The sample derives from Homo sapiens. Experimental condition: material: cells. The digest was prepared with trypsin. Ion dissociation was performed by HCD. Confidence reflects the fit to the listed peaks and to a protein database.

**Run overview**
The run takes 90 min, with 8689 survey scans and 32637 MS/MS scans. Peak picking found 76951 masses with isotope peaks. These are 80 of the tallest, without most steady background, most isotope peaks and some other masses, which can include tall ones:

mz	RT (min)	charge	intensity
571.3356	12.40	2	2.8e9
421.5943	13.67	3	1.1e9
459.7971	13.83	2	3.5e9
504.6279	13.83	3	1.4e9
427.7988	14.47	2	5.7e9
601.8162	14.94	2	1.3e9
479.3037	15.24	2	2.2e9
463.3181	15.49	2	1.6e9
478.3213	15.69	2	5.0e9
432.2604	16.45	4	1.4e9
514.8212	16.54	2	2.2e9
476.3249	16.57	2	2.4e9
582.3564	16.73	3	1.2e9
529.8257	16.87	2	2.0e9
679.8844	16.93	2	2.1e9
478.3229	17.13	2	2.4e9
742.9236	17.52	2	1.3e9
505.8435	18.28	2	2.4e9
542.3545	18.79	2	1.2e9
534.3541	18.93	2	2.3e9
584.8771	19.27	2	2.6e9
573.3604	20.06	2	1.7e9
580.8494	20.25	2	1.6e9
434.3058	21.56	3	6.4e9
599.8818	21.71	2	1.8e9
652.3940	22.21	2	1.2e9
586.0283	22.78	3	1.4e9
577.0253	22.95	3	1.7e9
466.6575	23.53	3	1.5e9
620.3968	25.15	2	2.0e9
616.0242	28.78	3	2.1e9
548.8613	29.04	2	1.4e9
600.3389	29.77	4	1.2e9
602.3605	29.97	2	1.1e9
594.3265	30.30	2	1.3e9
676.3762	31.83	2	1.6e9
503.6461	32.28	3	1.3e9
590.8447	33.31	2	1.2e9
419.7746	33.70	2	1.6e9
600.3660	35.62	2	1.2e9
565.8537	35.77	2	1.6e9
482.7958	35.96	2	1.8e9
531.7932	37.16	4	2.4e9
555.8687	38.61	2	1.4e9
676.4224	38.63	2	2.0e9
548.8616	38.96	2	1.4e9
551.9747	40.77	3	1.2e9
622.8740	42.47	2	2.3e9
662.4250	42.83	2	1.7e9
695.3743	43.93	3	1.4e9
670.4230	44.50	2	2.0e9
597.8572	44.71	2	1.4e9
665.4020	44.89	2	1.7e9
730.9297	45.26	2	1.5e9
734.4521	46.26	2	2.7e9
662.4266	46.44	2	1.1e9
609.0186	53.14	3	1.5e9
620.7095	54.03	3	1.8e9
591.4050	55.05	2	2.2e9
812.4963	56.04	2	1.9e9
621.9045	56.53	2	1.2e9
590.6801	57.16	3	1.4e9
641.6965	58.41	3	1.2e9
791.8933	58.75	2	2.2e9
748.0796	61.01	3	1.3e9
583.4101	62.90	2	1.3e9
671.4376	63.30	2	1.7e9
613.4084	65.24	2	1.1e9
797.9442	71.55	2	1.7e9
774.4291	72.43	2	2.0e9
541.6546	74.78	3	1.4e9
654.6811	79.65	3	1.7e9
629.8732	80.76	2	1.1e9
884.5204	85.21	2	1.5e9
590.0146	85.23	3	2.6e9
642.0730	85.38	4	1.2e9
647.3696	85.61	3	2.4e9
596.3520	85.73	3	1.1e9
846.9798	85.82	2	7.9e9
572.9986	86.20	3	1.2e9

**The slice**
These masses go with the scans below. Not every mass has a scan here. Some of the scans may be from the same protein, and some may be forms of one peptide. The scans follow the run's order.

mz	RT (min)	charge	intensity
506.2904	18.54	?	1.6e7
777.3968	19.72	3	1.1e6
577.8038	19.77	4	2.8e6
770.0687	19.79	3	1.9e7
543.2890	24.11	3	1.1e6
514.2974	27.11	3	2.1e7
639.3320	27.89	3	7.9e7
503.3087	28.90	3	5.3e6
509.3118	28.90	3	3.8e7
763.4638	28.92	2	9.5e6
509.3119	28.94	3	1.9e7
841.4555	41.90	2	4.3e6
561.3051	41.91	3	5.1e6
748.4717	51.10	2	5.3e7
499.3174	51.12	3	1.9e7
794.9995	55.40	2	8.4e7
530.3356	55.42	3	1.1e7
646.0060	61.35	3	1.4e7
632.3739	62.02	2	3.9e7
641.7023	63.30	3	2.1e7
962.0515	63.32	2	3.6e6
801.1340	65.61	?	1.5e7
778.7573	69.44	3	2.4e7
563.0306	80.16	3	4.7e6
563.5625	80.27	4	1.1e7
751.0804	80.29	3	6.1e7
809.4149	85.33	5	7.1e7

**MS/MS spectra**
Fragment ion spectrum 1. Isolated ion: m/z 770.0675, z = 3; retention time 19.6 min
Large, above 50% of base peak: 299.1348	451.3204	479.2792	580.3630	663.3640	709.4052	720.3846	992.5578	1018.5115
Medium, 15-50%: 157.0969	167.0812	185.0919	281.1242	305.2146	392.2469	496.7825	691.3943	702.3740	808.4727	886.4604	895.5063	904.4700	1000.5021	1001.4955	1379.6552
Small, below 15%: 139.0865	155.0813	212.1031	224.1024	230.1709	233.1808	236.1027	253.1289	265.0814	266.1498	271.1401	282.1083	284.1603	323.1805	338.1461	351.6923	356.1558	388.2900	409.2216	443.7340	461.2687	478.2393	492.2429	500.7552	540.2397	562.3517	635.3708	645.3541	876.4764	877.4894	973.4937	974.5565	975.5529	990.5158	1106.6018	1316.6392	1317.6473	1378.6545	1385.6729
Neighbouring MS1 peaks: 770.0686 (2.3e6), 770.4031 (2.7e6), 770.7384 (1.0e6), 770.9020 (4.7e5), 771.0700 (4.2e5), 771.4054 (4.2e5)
Potential peptides:
- (tmtpro)-SSPSGPSNPSNPSVEEK(tmtpro) (near certain, 99%)
Annotation: {"155.08": "internal-GP", "157.10": "internal-SP-CO", "167.08": "internal-SP-H2O", "185.09": "internal-SP", "212.10": "internal-NP", "266.15": "internal-PSV-H2O", "281.12": "internal-PSN-H2O", "284.16": "internal-PSV", "299.13": "internal-PSN", "305.21": "cleaved tag", "356.16": "internal-GPSN", "392.25": "b1", "451.32": "y1", "461.27": "b2-H2O", "479.28": "b2", "496.78": "y6++", "540.24": "internal-PSGPSN", "562.35": "y2-H2O", "580.36": "y2", "635.37": "a4", "645.35": "b4-H2O", "663.36": "b4", "691.39": "y3-H2O", "702.37": "b5-H2O", "709.41": "y3", "720.38": "b5", "808.47": "y4", "876.48": "a7", "877.49": "y5-H2O", "886.46": "b7-H2O", "895.51": "y5", "904.47": "b7", "974.56": "y6-H2O", "975.55": "y6-H2O 13C", "990.52": "a8", "992.56": "y6", "1000.50": "b8-H2O", "1001.50": "b8-NH3", "1018.51": "b8", "1106.60": "y7", "1316.64": "b11", "1317.65": "b11 13C"}

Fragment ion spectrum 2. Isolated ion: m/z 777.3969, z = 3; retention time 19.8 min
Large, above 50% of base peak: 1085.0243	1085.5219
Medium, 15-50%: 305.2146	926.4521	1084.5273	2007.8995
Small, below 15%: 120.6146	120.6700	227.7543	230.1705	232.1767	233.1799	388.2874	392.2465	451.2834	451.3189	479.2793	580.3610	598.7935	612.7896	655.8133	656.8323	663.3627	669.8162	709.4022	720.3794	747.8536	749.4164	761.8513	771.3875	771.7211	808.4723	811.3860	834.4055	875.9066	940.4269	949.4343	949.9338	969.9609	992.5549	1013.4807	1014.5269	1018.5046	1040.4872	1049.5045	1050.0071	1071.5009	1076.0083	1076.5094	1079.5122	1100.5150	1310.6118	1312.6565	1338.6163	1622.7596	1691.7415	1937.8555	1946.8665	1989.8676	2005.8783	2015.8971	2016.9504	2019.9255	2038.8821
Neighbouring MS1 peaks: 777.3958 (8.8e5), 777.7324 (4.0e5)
Potential peptides: no confident match

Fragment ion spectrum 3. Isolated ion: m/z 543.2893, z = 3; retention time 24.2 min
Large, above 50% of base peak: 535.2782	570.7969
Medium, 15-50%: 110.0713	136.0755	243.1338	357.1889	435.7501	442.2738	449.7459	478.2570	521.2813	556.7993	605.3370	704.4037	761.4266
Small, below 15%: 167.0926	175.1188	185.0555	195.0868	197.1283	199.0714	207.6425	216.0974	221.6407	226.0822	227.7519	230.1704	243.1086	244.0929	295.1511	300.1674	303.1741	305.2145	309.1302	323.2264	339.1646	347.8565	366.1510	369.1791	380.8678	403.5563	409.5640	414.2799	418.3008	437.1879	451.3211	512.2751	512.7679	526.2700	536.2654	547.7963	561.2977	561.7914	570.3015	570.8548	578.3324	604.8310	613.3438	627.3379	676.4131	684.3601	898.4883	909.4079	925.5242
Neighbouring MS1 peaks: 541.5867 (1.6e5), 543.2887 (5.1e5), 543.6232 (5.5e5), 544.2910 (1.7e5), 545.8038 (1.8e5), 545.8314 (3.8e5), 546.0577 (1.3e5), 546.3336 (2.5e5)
Potential peptides:
- (tmtpro)-HYVGHGNAINEL (near certain, 99%)
Annotation: {"110.07": "immonium H", "136.08": "immonium Y", "167.09": "internal-GH-CO", "195.09": "internal-GH", "216.10": "internal-NE-CO", "221.64": "b1++", "226.08": "internal-NE-H2O", "243.11": "internal-GNA", "243.13": "y2-H2O", "244.09": "internal-NE", "303.17": "b2++", "305.21": "cleaved tag", "309.13": "internal-HGN", "366.15": "internal-GHGN", "414.28": "a1", "442.27": "b1", "449.75": "b5++", "478.26": "b6++", "526.27": "b7-H2O++", "535.28": "b7++", "561.79": "b8-H2O++", "570.80": "b8++", "605.34": "b2", "627.34": "b9++", "676.41": "a3", "684.36": "b10++", "704.40": "b3", "761.43": "b4", "898.49": "b5"}

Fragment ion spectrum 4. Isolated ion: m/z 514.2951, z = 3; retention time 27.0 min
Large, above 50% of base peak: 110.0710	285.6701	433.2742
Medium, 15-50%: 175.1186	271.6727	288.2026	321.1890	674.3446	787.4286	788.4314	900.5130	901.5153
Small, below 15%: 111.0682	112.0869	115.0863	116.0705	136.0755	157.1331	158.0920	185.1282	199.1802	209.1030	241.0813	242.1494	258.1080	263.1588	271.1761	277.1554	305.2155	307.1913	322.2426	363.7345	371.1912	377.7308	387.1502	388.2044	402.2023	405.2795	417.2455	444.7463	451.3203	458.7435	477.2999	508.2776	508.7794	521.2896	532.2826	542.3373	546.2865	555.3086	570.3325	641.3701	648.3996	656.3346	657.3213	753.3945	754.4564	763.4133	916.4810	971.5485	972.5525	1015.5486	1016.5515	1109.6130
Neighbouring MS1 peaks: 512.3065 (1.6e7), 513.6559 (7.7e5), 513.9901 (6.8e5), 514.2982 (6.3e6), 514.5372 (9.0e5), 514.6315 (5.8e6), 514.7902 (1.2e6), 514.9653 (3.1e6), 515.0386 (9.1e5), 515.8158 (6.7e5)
Potential peptides:
- (tmtpro)-QHALLQEELR (near certain, 99%)
Annotation: {"110.07": "immonium H", "112.09": "immonium R-NH3", "157.13": "internal-AL-CO", "158.09": "y1-NH3", "175.12": "y1", "185.13": "internal-AL", "209.10": "internal-HA", "242.15": "internal-LQ", "258.11": "internal-QE", "271.18": "y2-NH3", "277.16": "b2-NH3++", "285.67": "b2++", "288.20": "y2", "305.22": "cleaved tag", "321.19": "b3++", "371.19": "internal-LQE", "377.73": "b4++", "387.15": "internal-QEE", "405.28": "a1", "417.25": "y3", "433.27": "b1", "542.34": "a2", "546.29": "y4", "570.33": "b2", "641.37": "b3", "656.33": "y5-H2O", "657.32": "y5-NH3", "674.34": "y5", "754.46": "b4", "787.43": "y6", "900.51": "y7", "971.55": "y8"}

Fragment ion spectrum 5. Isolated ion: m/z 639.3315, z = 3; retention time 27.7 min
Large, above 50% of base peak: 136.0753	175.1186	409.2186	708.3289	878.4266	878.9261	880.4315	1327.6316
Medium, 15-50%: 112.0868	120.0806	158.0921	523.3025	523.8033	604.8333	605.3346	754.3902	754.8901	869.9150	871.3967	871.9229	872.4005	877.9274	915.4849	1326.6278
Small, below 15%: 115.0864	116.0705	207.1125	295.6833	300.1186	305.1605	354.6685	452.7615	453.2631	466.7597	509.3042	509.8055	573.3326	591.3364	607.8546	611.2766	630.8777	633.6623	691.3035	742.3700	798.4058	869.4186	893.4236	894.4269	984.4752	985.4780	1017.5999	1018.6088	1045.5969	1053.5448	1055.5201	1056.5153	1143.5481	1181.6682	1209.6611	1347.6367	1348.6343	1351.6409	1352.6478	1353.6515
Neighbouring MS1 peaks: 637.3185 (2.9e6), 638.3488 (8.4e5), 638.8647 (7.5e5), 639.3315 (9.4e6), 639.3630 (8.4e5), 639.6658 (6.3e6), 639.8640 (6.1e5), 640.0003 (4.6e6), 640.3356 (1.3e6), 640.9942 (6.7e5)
Potential peptides:
- (tmtpro)-ERPSSAIYPSDSFR (near certain, 99%)
Annotation: {"112.09": "immonium R-NH3", "120.08": "immonium F", "136.08": "immonium Y", "158.09": "y1-NH3", "175.12": "y1", "295.68": "b2++", "300.12": "internal-PSD", "305.16": "y2-NH3", "354.67": "y6++", "409.22": "y3", "466.76": "b6++", "523.30": "b7++", "523.80": "b7++ 13C", "573.33": "b2-NH3", "604.83": "b8++", "611.28": "y5", "633.66": "precursor-NH3+++", "691.30": "y6-NH3", "708.33": "y6", "754.39": "b11++", "871.40": "y7", "915.48": "b6-NH3", "984.48": "y8", "985.48": "y8 13C", "1017.60": "a7", "1018.61": "a7 13C", "1045.60": "b7", "1055.52": "y9", "1326.63": "y12"}

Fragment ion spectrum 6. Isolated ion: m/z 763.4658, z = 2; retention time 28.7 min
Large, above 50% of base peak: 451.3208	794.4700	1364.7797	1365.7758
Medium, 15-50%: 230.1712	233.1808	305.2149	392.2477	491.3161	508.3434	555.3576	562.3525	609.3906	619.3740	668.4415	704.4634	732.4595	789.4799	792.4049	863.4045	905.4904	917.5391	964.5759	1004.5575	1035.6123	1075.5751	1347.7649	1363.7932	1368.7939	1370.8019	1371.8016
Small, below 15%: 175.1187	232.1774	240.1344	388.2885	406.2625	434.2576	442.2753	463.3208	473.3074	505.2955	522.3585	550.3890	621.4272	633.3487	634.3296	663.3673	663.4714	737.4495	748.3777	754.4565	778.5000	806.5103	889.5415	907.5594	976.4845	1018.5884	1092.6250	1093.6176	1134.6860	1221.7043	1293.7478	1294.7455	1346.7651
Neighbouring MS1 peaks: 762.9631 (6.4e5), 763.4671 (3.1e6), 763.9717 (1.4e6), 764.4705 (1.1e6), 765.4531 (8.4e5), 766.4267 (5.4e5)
Potential peptides:
- (tmtpro)-SVAGIGQTGK(tmtpro) (near certain, 99%)
Annotation: {"305.21": "cleaved tag", "392.25": "b1", "451.32": "y1", "463.32": "a2", "473.31": "b2-H2O", "491.32": "b2", "508.34": "y2", "562.35": "b3", "609.39": "y3", "619.37": "b4", "704.46": "a5", "732.46": "b5", "737.45": "y4", "754.46": "precursor-H2O++", "789.48": "b6", "794.47": "y5", "889.54": "y6-H2O", "907.56": "y6", "917.54": "b7", "964.58": "y7", "1018.59": "b8", "1035.61": "y8", "1134.69": "y9"}

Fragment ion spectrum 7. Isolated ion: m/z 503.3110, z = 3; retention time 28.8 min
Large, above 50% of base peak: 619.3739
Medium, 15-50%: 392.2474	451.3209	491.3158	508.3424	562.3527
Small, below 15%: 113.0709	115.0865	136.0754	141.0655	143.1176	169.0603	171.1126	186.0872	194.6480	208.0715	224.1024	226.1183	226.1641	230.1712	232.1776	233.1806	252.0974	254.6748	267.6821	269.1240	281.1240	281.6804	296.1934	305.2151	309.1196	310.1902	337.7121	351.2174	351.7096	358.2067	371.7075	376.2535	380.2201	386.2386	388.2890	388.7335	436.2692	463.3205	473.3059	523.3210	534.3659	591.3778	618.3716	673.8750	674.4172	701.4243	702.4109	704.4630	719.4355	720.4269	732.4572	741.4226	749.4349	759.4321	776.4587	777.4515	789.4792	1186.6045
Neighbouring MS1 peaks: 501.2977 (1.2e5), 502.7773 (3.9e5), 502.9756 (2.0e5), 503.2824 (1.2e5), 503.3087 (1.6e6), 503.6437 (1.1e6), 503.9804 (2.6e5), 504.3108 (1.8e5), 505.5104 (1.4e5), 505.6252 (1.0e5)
Against scan 6, this peptide measures about 18.01 Da lighter. The peaks in common include scan 6's b1, b2, b3, b4, b5, b6, y1 and y2. Moved by the same mass: that scan's y3 to 591.38, y4 to 719.44, y5 to 776.46.
Potential peptides:
- (tmtpro)-SVAGIGQT(-h2o)GK(tmtpro) (very likely, 90%)
Annotation: {"113.07": "internal-T(-h2o)G-CO", "141.07": "internal-T(-h2o)G", "143.12": "internal-VA-CO", "171.11": "internal-VA", "186.09": "internal-GQ", "226.16": "y1++", "254.67": "y2++", "269.12": "internal-GQT(-h2o)", "296.19": "y3++", "305.22": "cleaved tag", "351.22": "y4-H2O++", "351.71": "y4-NH3++", "380.22": "y5-NH3++", "388.73": "y5++", "392.25": "b1", "436.27": "y6-H2O++", "451.32": "y1", "463.32": "a2", "473.31": "b2-H2O", "491.32": "b2", "508.34": "y2", "562.35": "b3", "591.38": "y3", "619.37": "b4", "701.42": "y4-H2O", "702.41": "y4-NH3", "704.46": "a5", "719.44": "y4", "732.46": "b5", "759.43": "y5-NH3", "776.46": "y5", "789.48": "b6"}

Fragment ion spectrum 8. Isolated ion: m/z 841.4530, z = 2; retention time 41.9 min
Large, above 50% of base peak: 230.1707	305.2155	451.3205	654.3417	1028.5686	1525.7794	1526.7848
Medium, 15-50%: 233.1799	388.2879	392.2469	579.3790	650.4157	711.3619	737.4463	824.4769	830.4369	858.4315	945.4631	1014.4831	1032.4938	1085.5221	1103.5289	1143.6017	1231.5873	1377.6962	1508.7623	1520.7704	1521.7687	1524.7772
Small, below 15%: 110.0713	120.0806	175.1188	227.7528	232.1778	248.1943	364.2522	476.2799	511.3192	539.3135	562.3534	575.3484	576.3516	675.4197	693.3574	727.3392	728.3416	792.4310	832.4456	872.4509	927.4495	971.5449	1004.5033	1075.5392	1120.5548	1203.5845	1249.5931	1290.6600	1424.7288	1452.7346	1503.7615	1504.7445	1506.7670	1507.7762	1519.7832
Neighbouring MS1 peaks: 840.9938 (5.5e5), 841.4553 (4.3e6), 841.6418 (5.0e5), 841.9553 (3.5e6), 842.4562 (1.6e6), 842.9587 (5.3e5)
Potential peptides:
- (tmtpro)-SFDGFSSAQK(tmtpro) (near certain, 99%)
Annotation: {"120.08": "immonium F", "305.22": "cleaved tag", "364.25": "a1", "392.25": "b1", "451.32": "y1", "511.32": "a2", "539.31": "b2", "562.35": "y2-NH3", "579.38": "y2", "650.42": "y3", "654.34": "b3", "693.36": "b4-H2O", "711.36": "b4", "737.45": "y4", "824.48": "y5", "830.44": "a5", "832.45": "precursor-H2O++", "858.43": "b5", "927.45": "b6-H2O", "945.46": "b6", "971.54": "y6", "1004.50": "a7", "1014.48": "b7-H2O", "1028.57": "y7", "1032.49": "b7", "1075.54": "a8", "1085.52": "b8-H2O", "1103.53": "b8", "1143.60": "y8", "1231.59": "b9", "1290.66": "y9"}

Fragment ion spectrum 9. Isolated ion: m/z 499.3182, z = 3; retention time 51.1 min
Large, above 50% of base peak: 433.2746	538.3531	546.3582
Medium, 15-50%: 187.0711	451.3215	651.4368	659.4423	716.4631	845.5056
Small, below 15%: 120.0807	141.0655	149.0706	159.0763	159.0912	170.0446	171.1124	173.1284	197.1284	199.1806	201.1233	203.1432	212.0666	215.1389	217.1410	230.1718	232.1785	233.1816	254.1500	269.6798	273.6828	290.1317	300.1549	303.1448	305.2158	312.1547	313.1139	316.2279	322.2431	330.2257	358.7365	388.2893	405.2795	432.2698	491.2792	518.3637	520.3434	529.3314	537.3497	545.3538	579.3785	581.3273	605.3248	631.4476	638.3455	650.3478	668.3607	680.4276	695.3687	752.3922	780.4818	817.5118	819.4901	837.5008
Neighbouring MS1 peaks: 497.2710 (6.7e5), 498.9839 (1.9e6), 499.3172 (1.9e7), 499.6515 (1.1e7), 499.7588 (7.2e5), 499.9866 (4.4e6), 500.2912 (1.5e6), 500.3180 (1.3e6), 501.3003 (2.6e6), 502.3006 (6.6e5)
Potential peptides:
- (tmtpro)-QIIGEISK(tmtpro) (very likely, 85%)
- (tmtpro)-QLLGEISK(tmtpro) (long shot, 10%)
Annotation for the leading candidate: {"159.08": "internal-GE-CO", "171.11": "internal-IG", "173.13": "internal-IS-CO", "187.07": "internal-GE", "201.12": "internal-IS", "269.68": "y2++", "300.15": "internal-IGE", "305.22": "cleaved tag", "405.28": "a1", "433.27": "b1", "451.32": "y1", "518.36": "a2", "520.34": "y2-H2O", "529.33": "b2-NH3", "538.35": "y2", "546.36": "b2", "631.45": "a3", "651.44": "y3", "659.44": "b3", "716.46": "b4", "780.48": "y4", "817.51": "a5", "819.49": "y5-H2O", "837.50": "y5", "845.51": "b5"}

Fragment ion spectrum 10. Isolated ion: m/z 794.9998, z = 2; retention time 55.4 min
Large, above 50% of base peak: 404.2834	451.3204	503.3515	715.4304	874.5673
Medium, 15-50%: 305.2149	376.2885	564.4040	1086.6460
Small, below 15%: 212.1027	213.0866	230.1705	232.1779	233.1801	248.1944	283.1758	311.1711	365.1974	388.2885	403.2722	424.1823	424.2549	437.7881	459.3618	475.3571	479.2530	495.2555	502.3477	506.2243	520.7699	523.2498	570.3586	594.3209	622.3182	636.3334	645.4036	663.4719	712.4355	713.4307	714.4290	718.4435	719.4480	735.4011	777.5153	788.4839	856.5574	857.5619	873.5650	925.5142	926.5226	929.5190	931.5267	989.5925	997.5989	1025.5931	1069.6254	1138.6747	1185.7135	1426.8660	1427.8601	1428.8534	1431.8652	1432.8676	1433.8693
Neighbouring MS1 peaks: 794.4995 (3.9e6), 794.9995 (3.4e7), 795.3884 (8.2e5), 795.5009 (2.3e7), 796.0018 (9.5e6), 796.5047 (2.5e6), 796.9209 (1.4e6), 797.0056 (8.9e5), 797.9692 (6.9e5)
Potential peptides:
- (tmtpro)-VVPDPNVIK(tmtpro) (near certain, 99%)
Annotation: {"212.10": "internal-PN", "213.09": "internal-PD", "305.21": "cleaved tag", "311.17": "internal-PNV", "376.29": "a1", "404.28": "b1", "424.18": "internal-PDPN", "424.25": "internal-PNVI", "437.79": "y5++", "451.32": "y1", "475.36": "a2", "503.35": "b2", "523.25": "internal-PDPNV", "564.40": "y2", "636.33": "internal-PDPNVI", "663.47": "y3", "715.43": "b4", "777.52": "y4", "874.57": "y5", "926.52": "b6", "989.59": "y6", "997.60": "a7", "1025.59": "b7", "1069.63": "y7-NH3", "1086.65": "y7", "1138.67": "b8", "1185.71": "y8"}

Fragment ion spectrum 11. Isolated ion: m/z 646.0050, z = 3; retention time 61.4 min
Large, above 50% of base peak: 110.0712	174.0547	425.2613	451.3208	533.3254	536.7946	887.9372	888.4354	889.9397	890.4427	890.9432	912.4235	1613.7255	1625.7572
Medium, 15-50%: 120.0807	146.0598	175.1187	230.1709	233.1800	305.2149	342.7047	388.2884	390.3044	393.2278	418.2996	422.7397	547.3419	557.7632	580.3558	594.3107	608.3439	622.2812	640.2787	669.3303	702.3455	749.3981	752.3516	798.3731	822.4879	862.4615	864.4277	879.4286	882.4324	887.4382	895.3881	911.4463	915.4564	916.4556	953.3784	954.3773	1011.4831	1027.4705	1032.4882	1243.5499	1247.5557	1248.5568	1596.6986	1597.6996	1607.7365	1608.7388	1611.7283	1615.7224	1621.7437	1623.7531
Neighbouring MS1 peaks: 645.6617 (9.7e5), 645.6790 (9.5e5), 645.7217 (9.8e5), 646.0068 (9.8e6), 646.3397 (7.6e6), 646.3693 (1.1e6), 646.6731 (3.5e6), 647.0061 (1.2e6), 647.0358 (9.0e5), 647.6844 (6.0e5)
Potential peptides:
- (tmtpro)-LDTDDLDEIEK(tmtpro), carrying a sodium ion in place of a proton (+21.982 Da) at an undetermined site (very likely, 90%)
Annotation: {"305.21": "cleaved tag", "390.30": "a1", "418.30": "b1", "451.32": "y1", "533.33": "b2", "536.79": "y6++", "580.36": "y2", "594.31": "y7++", "702.35": "y9++", "749.40": "b4", "822.49": "y4", "864.43": "b5", "1243.55": "b8"}

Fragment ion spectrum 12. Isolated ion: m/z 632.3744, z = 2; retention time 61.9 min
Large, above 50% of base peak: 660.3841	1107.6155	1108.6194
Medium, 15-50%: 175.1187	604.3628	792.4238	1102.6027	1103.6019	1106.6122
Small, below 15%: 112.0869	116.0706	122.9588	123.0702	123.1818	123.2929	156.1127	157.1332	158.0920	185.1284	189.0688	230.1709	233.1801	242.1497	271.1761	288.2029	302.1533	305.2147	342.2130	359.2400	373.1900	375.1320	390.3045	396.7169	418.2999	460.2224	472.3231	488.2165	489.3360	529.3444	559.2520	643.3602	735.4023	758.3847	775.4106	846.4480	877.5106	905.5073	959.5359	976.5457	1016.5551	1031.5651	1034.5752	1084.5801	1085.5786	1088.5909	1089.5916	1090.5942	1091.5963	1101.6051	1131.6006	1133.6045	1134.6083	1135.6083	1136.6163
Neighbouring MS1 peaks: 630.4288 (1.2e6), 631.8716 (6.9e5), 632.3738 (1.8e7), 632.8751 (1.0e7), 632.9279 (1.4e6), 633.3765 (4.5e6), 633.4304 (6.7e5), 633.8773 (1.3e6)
Potential peptides:
- (tmtpro)-LADMGIAIR (near certain, 99%)
Annotation: {"112.09": "immonium R-NH3", "157.13": "internal-IA-CO", "158.09": "y1-NH3", "175.12": "y1", "185.13": "internal-IA", "189.07": "internal-MG", "242.15": "internal-GIA", "271.18": "y2-NH3", "288.20": "y2", "302.15": "internal-MGI", "305.21": "cleaved tag", "342.21": "y3-NH3", "359.24": "y3", "373.19": "internal-MGIA", "375.13": "internal-ADMG", "390.30": "a1", "418.30": "b1", "472.32": "y4", "489.34": "b2", "529.34": "y5", "604.36": "b3", "643.36": "y6-NH3", "660.38": "y6", "735.40": "b4", "758.38": "y7-NH3", "775.41": "y7", "792.42": "b5", "846.45": "y8", "877.51": "a6", "905.51": "b6", "976.55": "b7"}

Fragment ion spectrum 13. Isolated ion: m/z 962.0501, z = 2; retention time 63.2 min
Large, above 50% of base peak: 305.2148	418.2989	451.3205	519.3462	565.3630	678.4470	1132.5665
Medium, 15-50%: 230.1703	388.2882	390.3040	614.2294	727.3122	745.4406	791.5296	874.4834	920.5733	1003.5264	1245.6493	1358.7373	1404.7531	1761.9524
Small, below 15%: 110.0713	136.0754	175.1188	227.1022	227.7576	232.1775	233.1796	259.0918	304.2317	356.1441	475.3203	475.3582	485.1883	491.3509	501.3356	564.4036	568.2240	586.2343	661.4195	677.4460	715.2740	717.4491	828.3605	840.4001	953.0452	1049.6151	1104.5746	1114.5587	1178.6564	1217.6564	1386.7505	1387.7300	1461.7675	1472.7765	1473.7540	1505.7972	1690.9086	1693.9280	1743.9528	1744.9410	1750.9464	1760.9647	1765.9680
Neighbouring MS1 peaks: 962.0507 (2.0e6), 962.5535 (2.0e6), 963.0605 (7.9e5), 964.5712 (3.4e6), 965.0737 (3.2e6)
Potential peptides:
- (tmtpro)-LTPEEEEILNK(tmtpro) (near certain, 99%)
Annotation: {"227.10": "internal-PE", "259.09": "internal-EE", "305.21": "cleaved tag", "356.14": "internal-PEE", "390.30": "a1", "418.30": "b1", "451.32": "y1", "485.19": "internal-PEEE", "491.35": "a2", "501.34": "b2-H2O", "519.35": "b2", "565.36": "y2", "614.23": "internal-PEEEE", "661.42": "y3-NH3", "678.45": "y3", "717.45": "a4", "727.31": "internal-PEEEEI", "745.44": "b4", "791.53": "y4", "874.48": "b5", "920.57": "y5", "953.05": "precursor-H2O++", "1003.53": "b6", "1049.62": "y6", "1104.57": "a7", "1114.56": "b7-H2O", "1132.57": "b7", "1178.66": "y7", "1217.66": "a8", "1245.65": "b8", "1358.74": "b9", "1386.75": "y9-H2O", "1387.73": "y9-NH3", "1404.75": "y9", "1472.78": "b10", "1505.80": "y10"}

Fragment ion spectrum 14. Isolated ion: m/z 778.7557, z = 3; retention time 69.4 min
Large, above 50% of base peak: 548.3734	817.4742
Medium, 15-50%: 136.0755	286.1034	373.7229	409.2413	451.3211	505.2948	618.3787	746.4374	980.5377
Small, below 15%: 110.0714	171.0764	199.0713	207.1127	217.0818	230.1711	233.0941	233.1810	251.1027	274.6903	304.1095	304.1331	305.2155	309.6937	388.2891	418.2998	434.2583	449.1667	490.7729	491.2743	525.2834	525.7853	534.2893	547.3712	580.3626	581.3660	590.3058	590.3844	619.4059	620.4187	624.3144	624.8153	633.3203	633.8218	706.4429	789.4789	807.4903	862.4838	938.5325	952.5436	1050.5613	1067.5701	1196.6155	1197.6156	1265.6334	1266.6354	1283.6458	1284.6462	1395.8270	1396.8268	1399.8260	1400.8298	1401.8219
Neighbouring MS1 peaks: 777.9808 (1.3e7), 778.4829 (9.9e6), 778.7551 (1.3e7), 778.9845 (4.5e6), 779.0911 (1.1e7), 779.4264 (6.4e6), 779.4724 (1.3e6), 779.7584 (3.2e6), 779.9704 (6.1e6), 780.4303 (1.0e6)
Potential peptides:
- (tmtpro)-EAIQAYSESLMTSAPK(tmtpro) (near certain, 99%)
Annotation: {"136.08": "immonium Y", "199.07": "internal-SE-H2O", "217.08": "internal-SE", "233.09": "internal-MT", "251.10": "internal-YS", "274.69": "y2++", "305.22": "cleaved tag", "434.26": "b1", "451.32": "y1", "505.29": "b2", "548.37": "y2", "590.38": "a3", "618.38": "b3", "619.41": "y3", "706.44": "y4", "746.44": "b4", "789.48": "y5-H2O", "807.49": "y5", "817.47": "b5", "938.53": "y6", "952.54": "a6", "980.54": "b6", "1067.57": "b7", "1196.62": "b8", "1197.62": "b8 13C", "1265.63": "b9-H2O", "1266.64": "b9-H2O 13C", "1283.65": "b9", "1284.65": "b9 13C"}

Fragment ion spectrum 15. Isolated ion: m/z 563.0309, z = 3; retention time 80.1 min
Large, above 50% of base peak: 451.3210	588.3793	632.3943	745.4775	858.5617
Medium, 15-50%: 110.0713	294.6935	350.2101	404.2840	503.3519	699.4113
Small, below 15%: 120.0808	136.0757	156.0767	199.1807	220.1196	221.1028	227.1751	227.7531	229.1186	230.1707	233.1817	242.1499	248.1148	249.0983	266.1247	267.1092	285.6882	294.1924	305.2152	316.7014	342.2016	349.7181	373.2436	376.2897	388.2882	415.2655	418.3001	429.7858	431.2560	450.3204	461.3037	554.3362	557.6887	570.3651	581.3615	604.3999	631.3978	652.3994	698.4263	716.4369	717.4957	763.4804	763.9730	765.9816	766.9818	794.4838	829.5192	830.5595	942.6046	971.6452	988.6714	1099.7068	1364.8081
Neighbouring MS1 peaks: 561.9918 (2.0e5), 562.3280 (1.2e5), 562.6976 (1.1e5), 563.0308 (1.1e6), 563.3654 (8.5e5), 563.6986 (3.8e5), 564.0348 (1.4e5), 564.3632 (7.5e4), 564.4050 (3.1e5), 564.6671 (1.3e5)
Potential peptides:
- (tmtpro)-VVELLLQHK(tmtpro) (near certain, 99%)
Annotation: {"110.07": "immonium H", "199.18": "internal-LL-CO", "227.18": "internal-LL", "229.12": "internal-VE", "242.15": "internal-LQ", "266.12": "internal-QH", "294.69": "y2++", "305.22": "cleaved tag", "342.20": "internal-VEL", "350.21": "y3-NH3++", "376.29": "a1", "404.28": "b1", "415.27": "y4++", "451.32": "y1", "503.35": "b2", "570.37": "y2-H2O", "588.38": "y2", "604.40": "a3", "632.39": "b3", "698.43": "y3-H2O", "699.41": "y3-NH3", "716.44": "y3", "745.48": "b4", "829.52": "y4", "858.56": "b5", "942.60": "y5", "971.65": "b6", "1099.71": "b7"}

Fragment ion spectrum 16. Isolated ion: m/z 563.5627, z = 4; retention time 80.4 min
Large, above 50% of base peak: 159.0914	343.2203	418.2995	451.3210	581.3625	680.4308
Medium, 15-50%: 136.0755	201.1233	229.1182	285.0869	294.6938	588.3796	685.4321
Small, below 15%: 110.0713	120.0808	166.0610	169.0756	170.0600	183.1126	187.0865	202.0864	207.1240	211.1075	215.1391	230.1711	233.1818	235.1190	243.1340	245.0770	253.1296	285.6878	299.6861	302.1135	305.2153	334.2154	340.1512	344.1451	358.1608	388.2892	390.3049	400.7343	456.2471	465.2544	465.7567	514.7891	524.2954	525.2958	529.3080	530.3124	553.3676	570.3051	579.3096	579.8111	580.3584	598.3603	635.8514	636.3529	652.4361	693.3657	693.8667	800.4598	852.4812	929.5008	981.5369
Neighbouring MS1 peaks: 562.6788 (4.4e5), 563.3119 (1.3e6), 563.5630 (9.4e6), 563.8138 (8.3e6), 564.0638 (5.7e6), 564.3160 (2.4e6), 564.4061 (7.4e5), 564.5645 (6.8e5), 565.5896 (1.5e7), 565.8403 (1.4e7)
Potential peptides:
- (tmtpro)-LYVWDLEVEDPHK(tmtpro) (near certain, 99%)
Annotation: {"110.07": "immonium H", "136.08": "immonium Y", "159.09": "immonium W", "201.12": "internal-DL-CO", "207.12": "internal-PH-CO", "215.14": "internal-LE-CO", "229.12": "internal-DL", "235.12": "internal-PH", "243.13": "internal-LE", "245.08": "internal-ED", "294.69": "y2++", "302.11": "internal-WD", "305.22": "cleaved tag", "340.15": "internal-DLE-H2O", "343.22": "y3++", "344.15": "internal-VED", "358.16": "internal-DLE", "390.30": "a1", "400.73": "y4++", "418.30": "b1", "451.32": "y1", "456.25": "y5-H2O++", "465.25": "y5++", "465.76": "y5++ 13C", "514.79": "y6++", "553.37": "a2", "570.31": "y7-H2O++", "579.31": "y7++", "579.81": "y7++ 13C", "581.36": "b2", "588.38": "y2", "635.85": "y8++", "636.35": "y8++ 13C", "652.44": "a3", "680.43": "b3", "685.43": "y3", "693.37": "y9++", "693.87": "y9++ 13C", "800.46": "y4", "929.50": "y5", "981.54": "b5"}

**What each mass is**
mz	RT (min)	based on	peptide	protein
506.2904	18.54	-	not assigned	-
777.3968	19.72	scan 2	not assigned	-
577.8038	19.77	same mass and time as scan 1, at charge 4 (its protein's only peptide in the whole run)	(tmtpro)-SSPSGPSNPSNPSVEEK(tmtpro)	BRI3BP (rests on one peptide)
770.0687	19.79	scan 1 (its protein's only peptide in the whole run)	(tmtpro)-SSPSGPSNPSNPSVEEK(tmtpro)	BRI3BP (rests on one peptide)
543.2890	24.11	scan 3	(tmtpro)-HYVGHGNAINEL	EED
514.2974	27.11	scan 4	(tmtpro)-QHALLQEELR	ARHGEF2
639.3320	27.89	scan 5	(tmtpro)-ERPSSAIYPSDSFR	ARHGEF2
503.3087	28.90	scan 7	(tmtpro)-SVAGIGQT(-h2o)GK(tmtpro)	SCARB1 (or a close relative)
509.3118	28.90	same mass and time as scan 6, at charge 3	(tmtpro)-SVAGIGQTGK(tmtpro)	SCARB1 (or a close relative)
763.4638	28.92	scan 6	(tmtpro)-SVAGIGQTGK(tmtpro)	SCARB1 (or a close relative)
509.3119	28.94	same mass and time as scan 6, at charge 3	(tmtpro)-SVAGIGQTGK(tmtpro)	SCARB1 (or a close relative)
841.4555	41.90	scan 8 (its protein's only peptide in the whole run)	(tmtpro)-SFDGFSSAQK(tmtpro)	HEBP2 (rests on one peptide)
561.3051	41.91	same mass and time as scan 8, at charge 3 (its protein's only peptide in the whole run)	(tmtpro)-SFDGFSSAQK(tmtpro)	HEBP2 (rests on one peptide)
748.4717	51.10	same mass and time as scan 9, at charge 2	(tmtpro)-QIIGEISK(tmtpro)	ISY1 (or a close relative)
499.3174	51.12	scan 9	(tmtpro)-QIIGEISK(tmtpro)	ISY1 (or a close relative)
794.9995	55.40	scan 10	(tmtpro)-VVPDPNVIK(tmtpro)	DDX19A (or a close relative)
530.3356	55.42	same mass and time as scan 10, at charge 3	(tmtpro)-VVPDPNVIK(tmtpro)	DDX19A (or a close relative)
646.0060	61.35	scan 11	(tmtpro)-LDTDDLDEIEK(tmtpro) + a sodium ion in place of a proton (+21.982 Da) (site open)	DDX19A (or a close relative)
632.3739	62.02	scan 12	(tmtpro)-LADMGIAIR	RTCB
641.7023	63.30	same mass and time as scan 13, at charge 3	(tmtpro)-LTPEEEEILNK(tmtpro)	RPS8
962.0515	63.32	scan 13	(tmtpro)-LTPEEEEILNK(tmtpro)	RPS8
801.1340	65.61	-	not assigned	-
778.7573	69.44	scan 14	(tmtpro)-EAIQAYSESLMTSAPK(tmtpro)	SCARB1 (or a close relative)
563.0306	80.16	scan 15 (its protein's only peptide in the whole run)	(tmtpro)-VVELLLQHK(tmtpro)	BARD1 (rests on one peptide)
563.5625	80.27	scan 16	(tmtpro)-LYVWDLEVEDPHK(tmtpro)	EED
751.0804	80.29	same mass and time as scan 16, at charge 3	(tmtpro)-LYVWDLEVEDPHK(tmtpro)	EED
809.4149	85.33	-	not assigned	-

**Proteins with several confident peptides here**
- Scans 3 and 16: 2 peptides of Polycomb protein EED (EED, O75530). These scans cover residues 185-196 and 386-398 of its 441 residues.
- Scans 4 and 5: 2 peptides of Rho guanine nucleotide exchange factor 2 (ARHGEF2, Q92974). These scans cover residues 118-131 and 810-819 of its 986 residues.
- Scans 6, 7 and 14: 2 peptides of Isoform 1 of Scavenger receptor class B member 1 (SCARB1, Q8WTV0-2). These scans cover residues 396-405 and 485-500 of its 509 residues. Each could also come from a close relative.
- Scans 10 and 11: 2 peptides of ATP-dependent RNA helicase DDX19A (DDX19A, Q9NUU7). These scans cover residues 287-295 and 465-475 of its 478 residues. Each could also come from a close relative.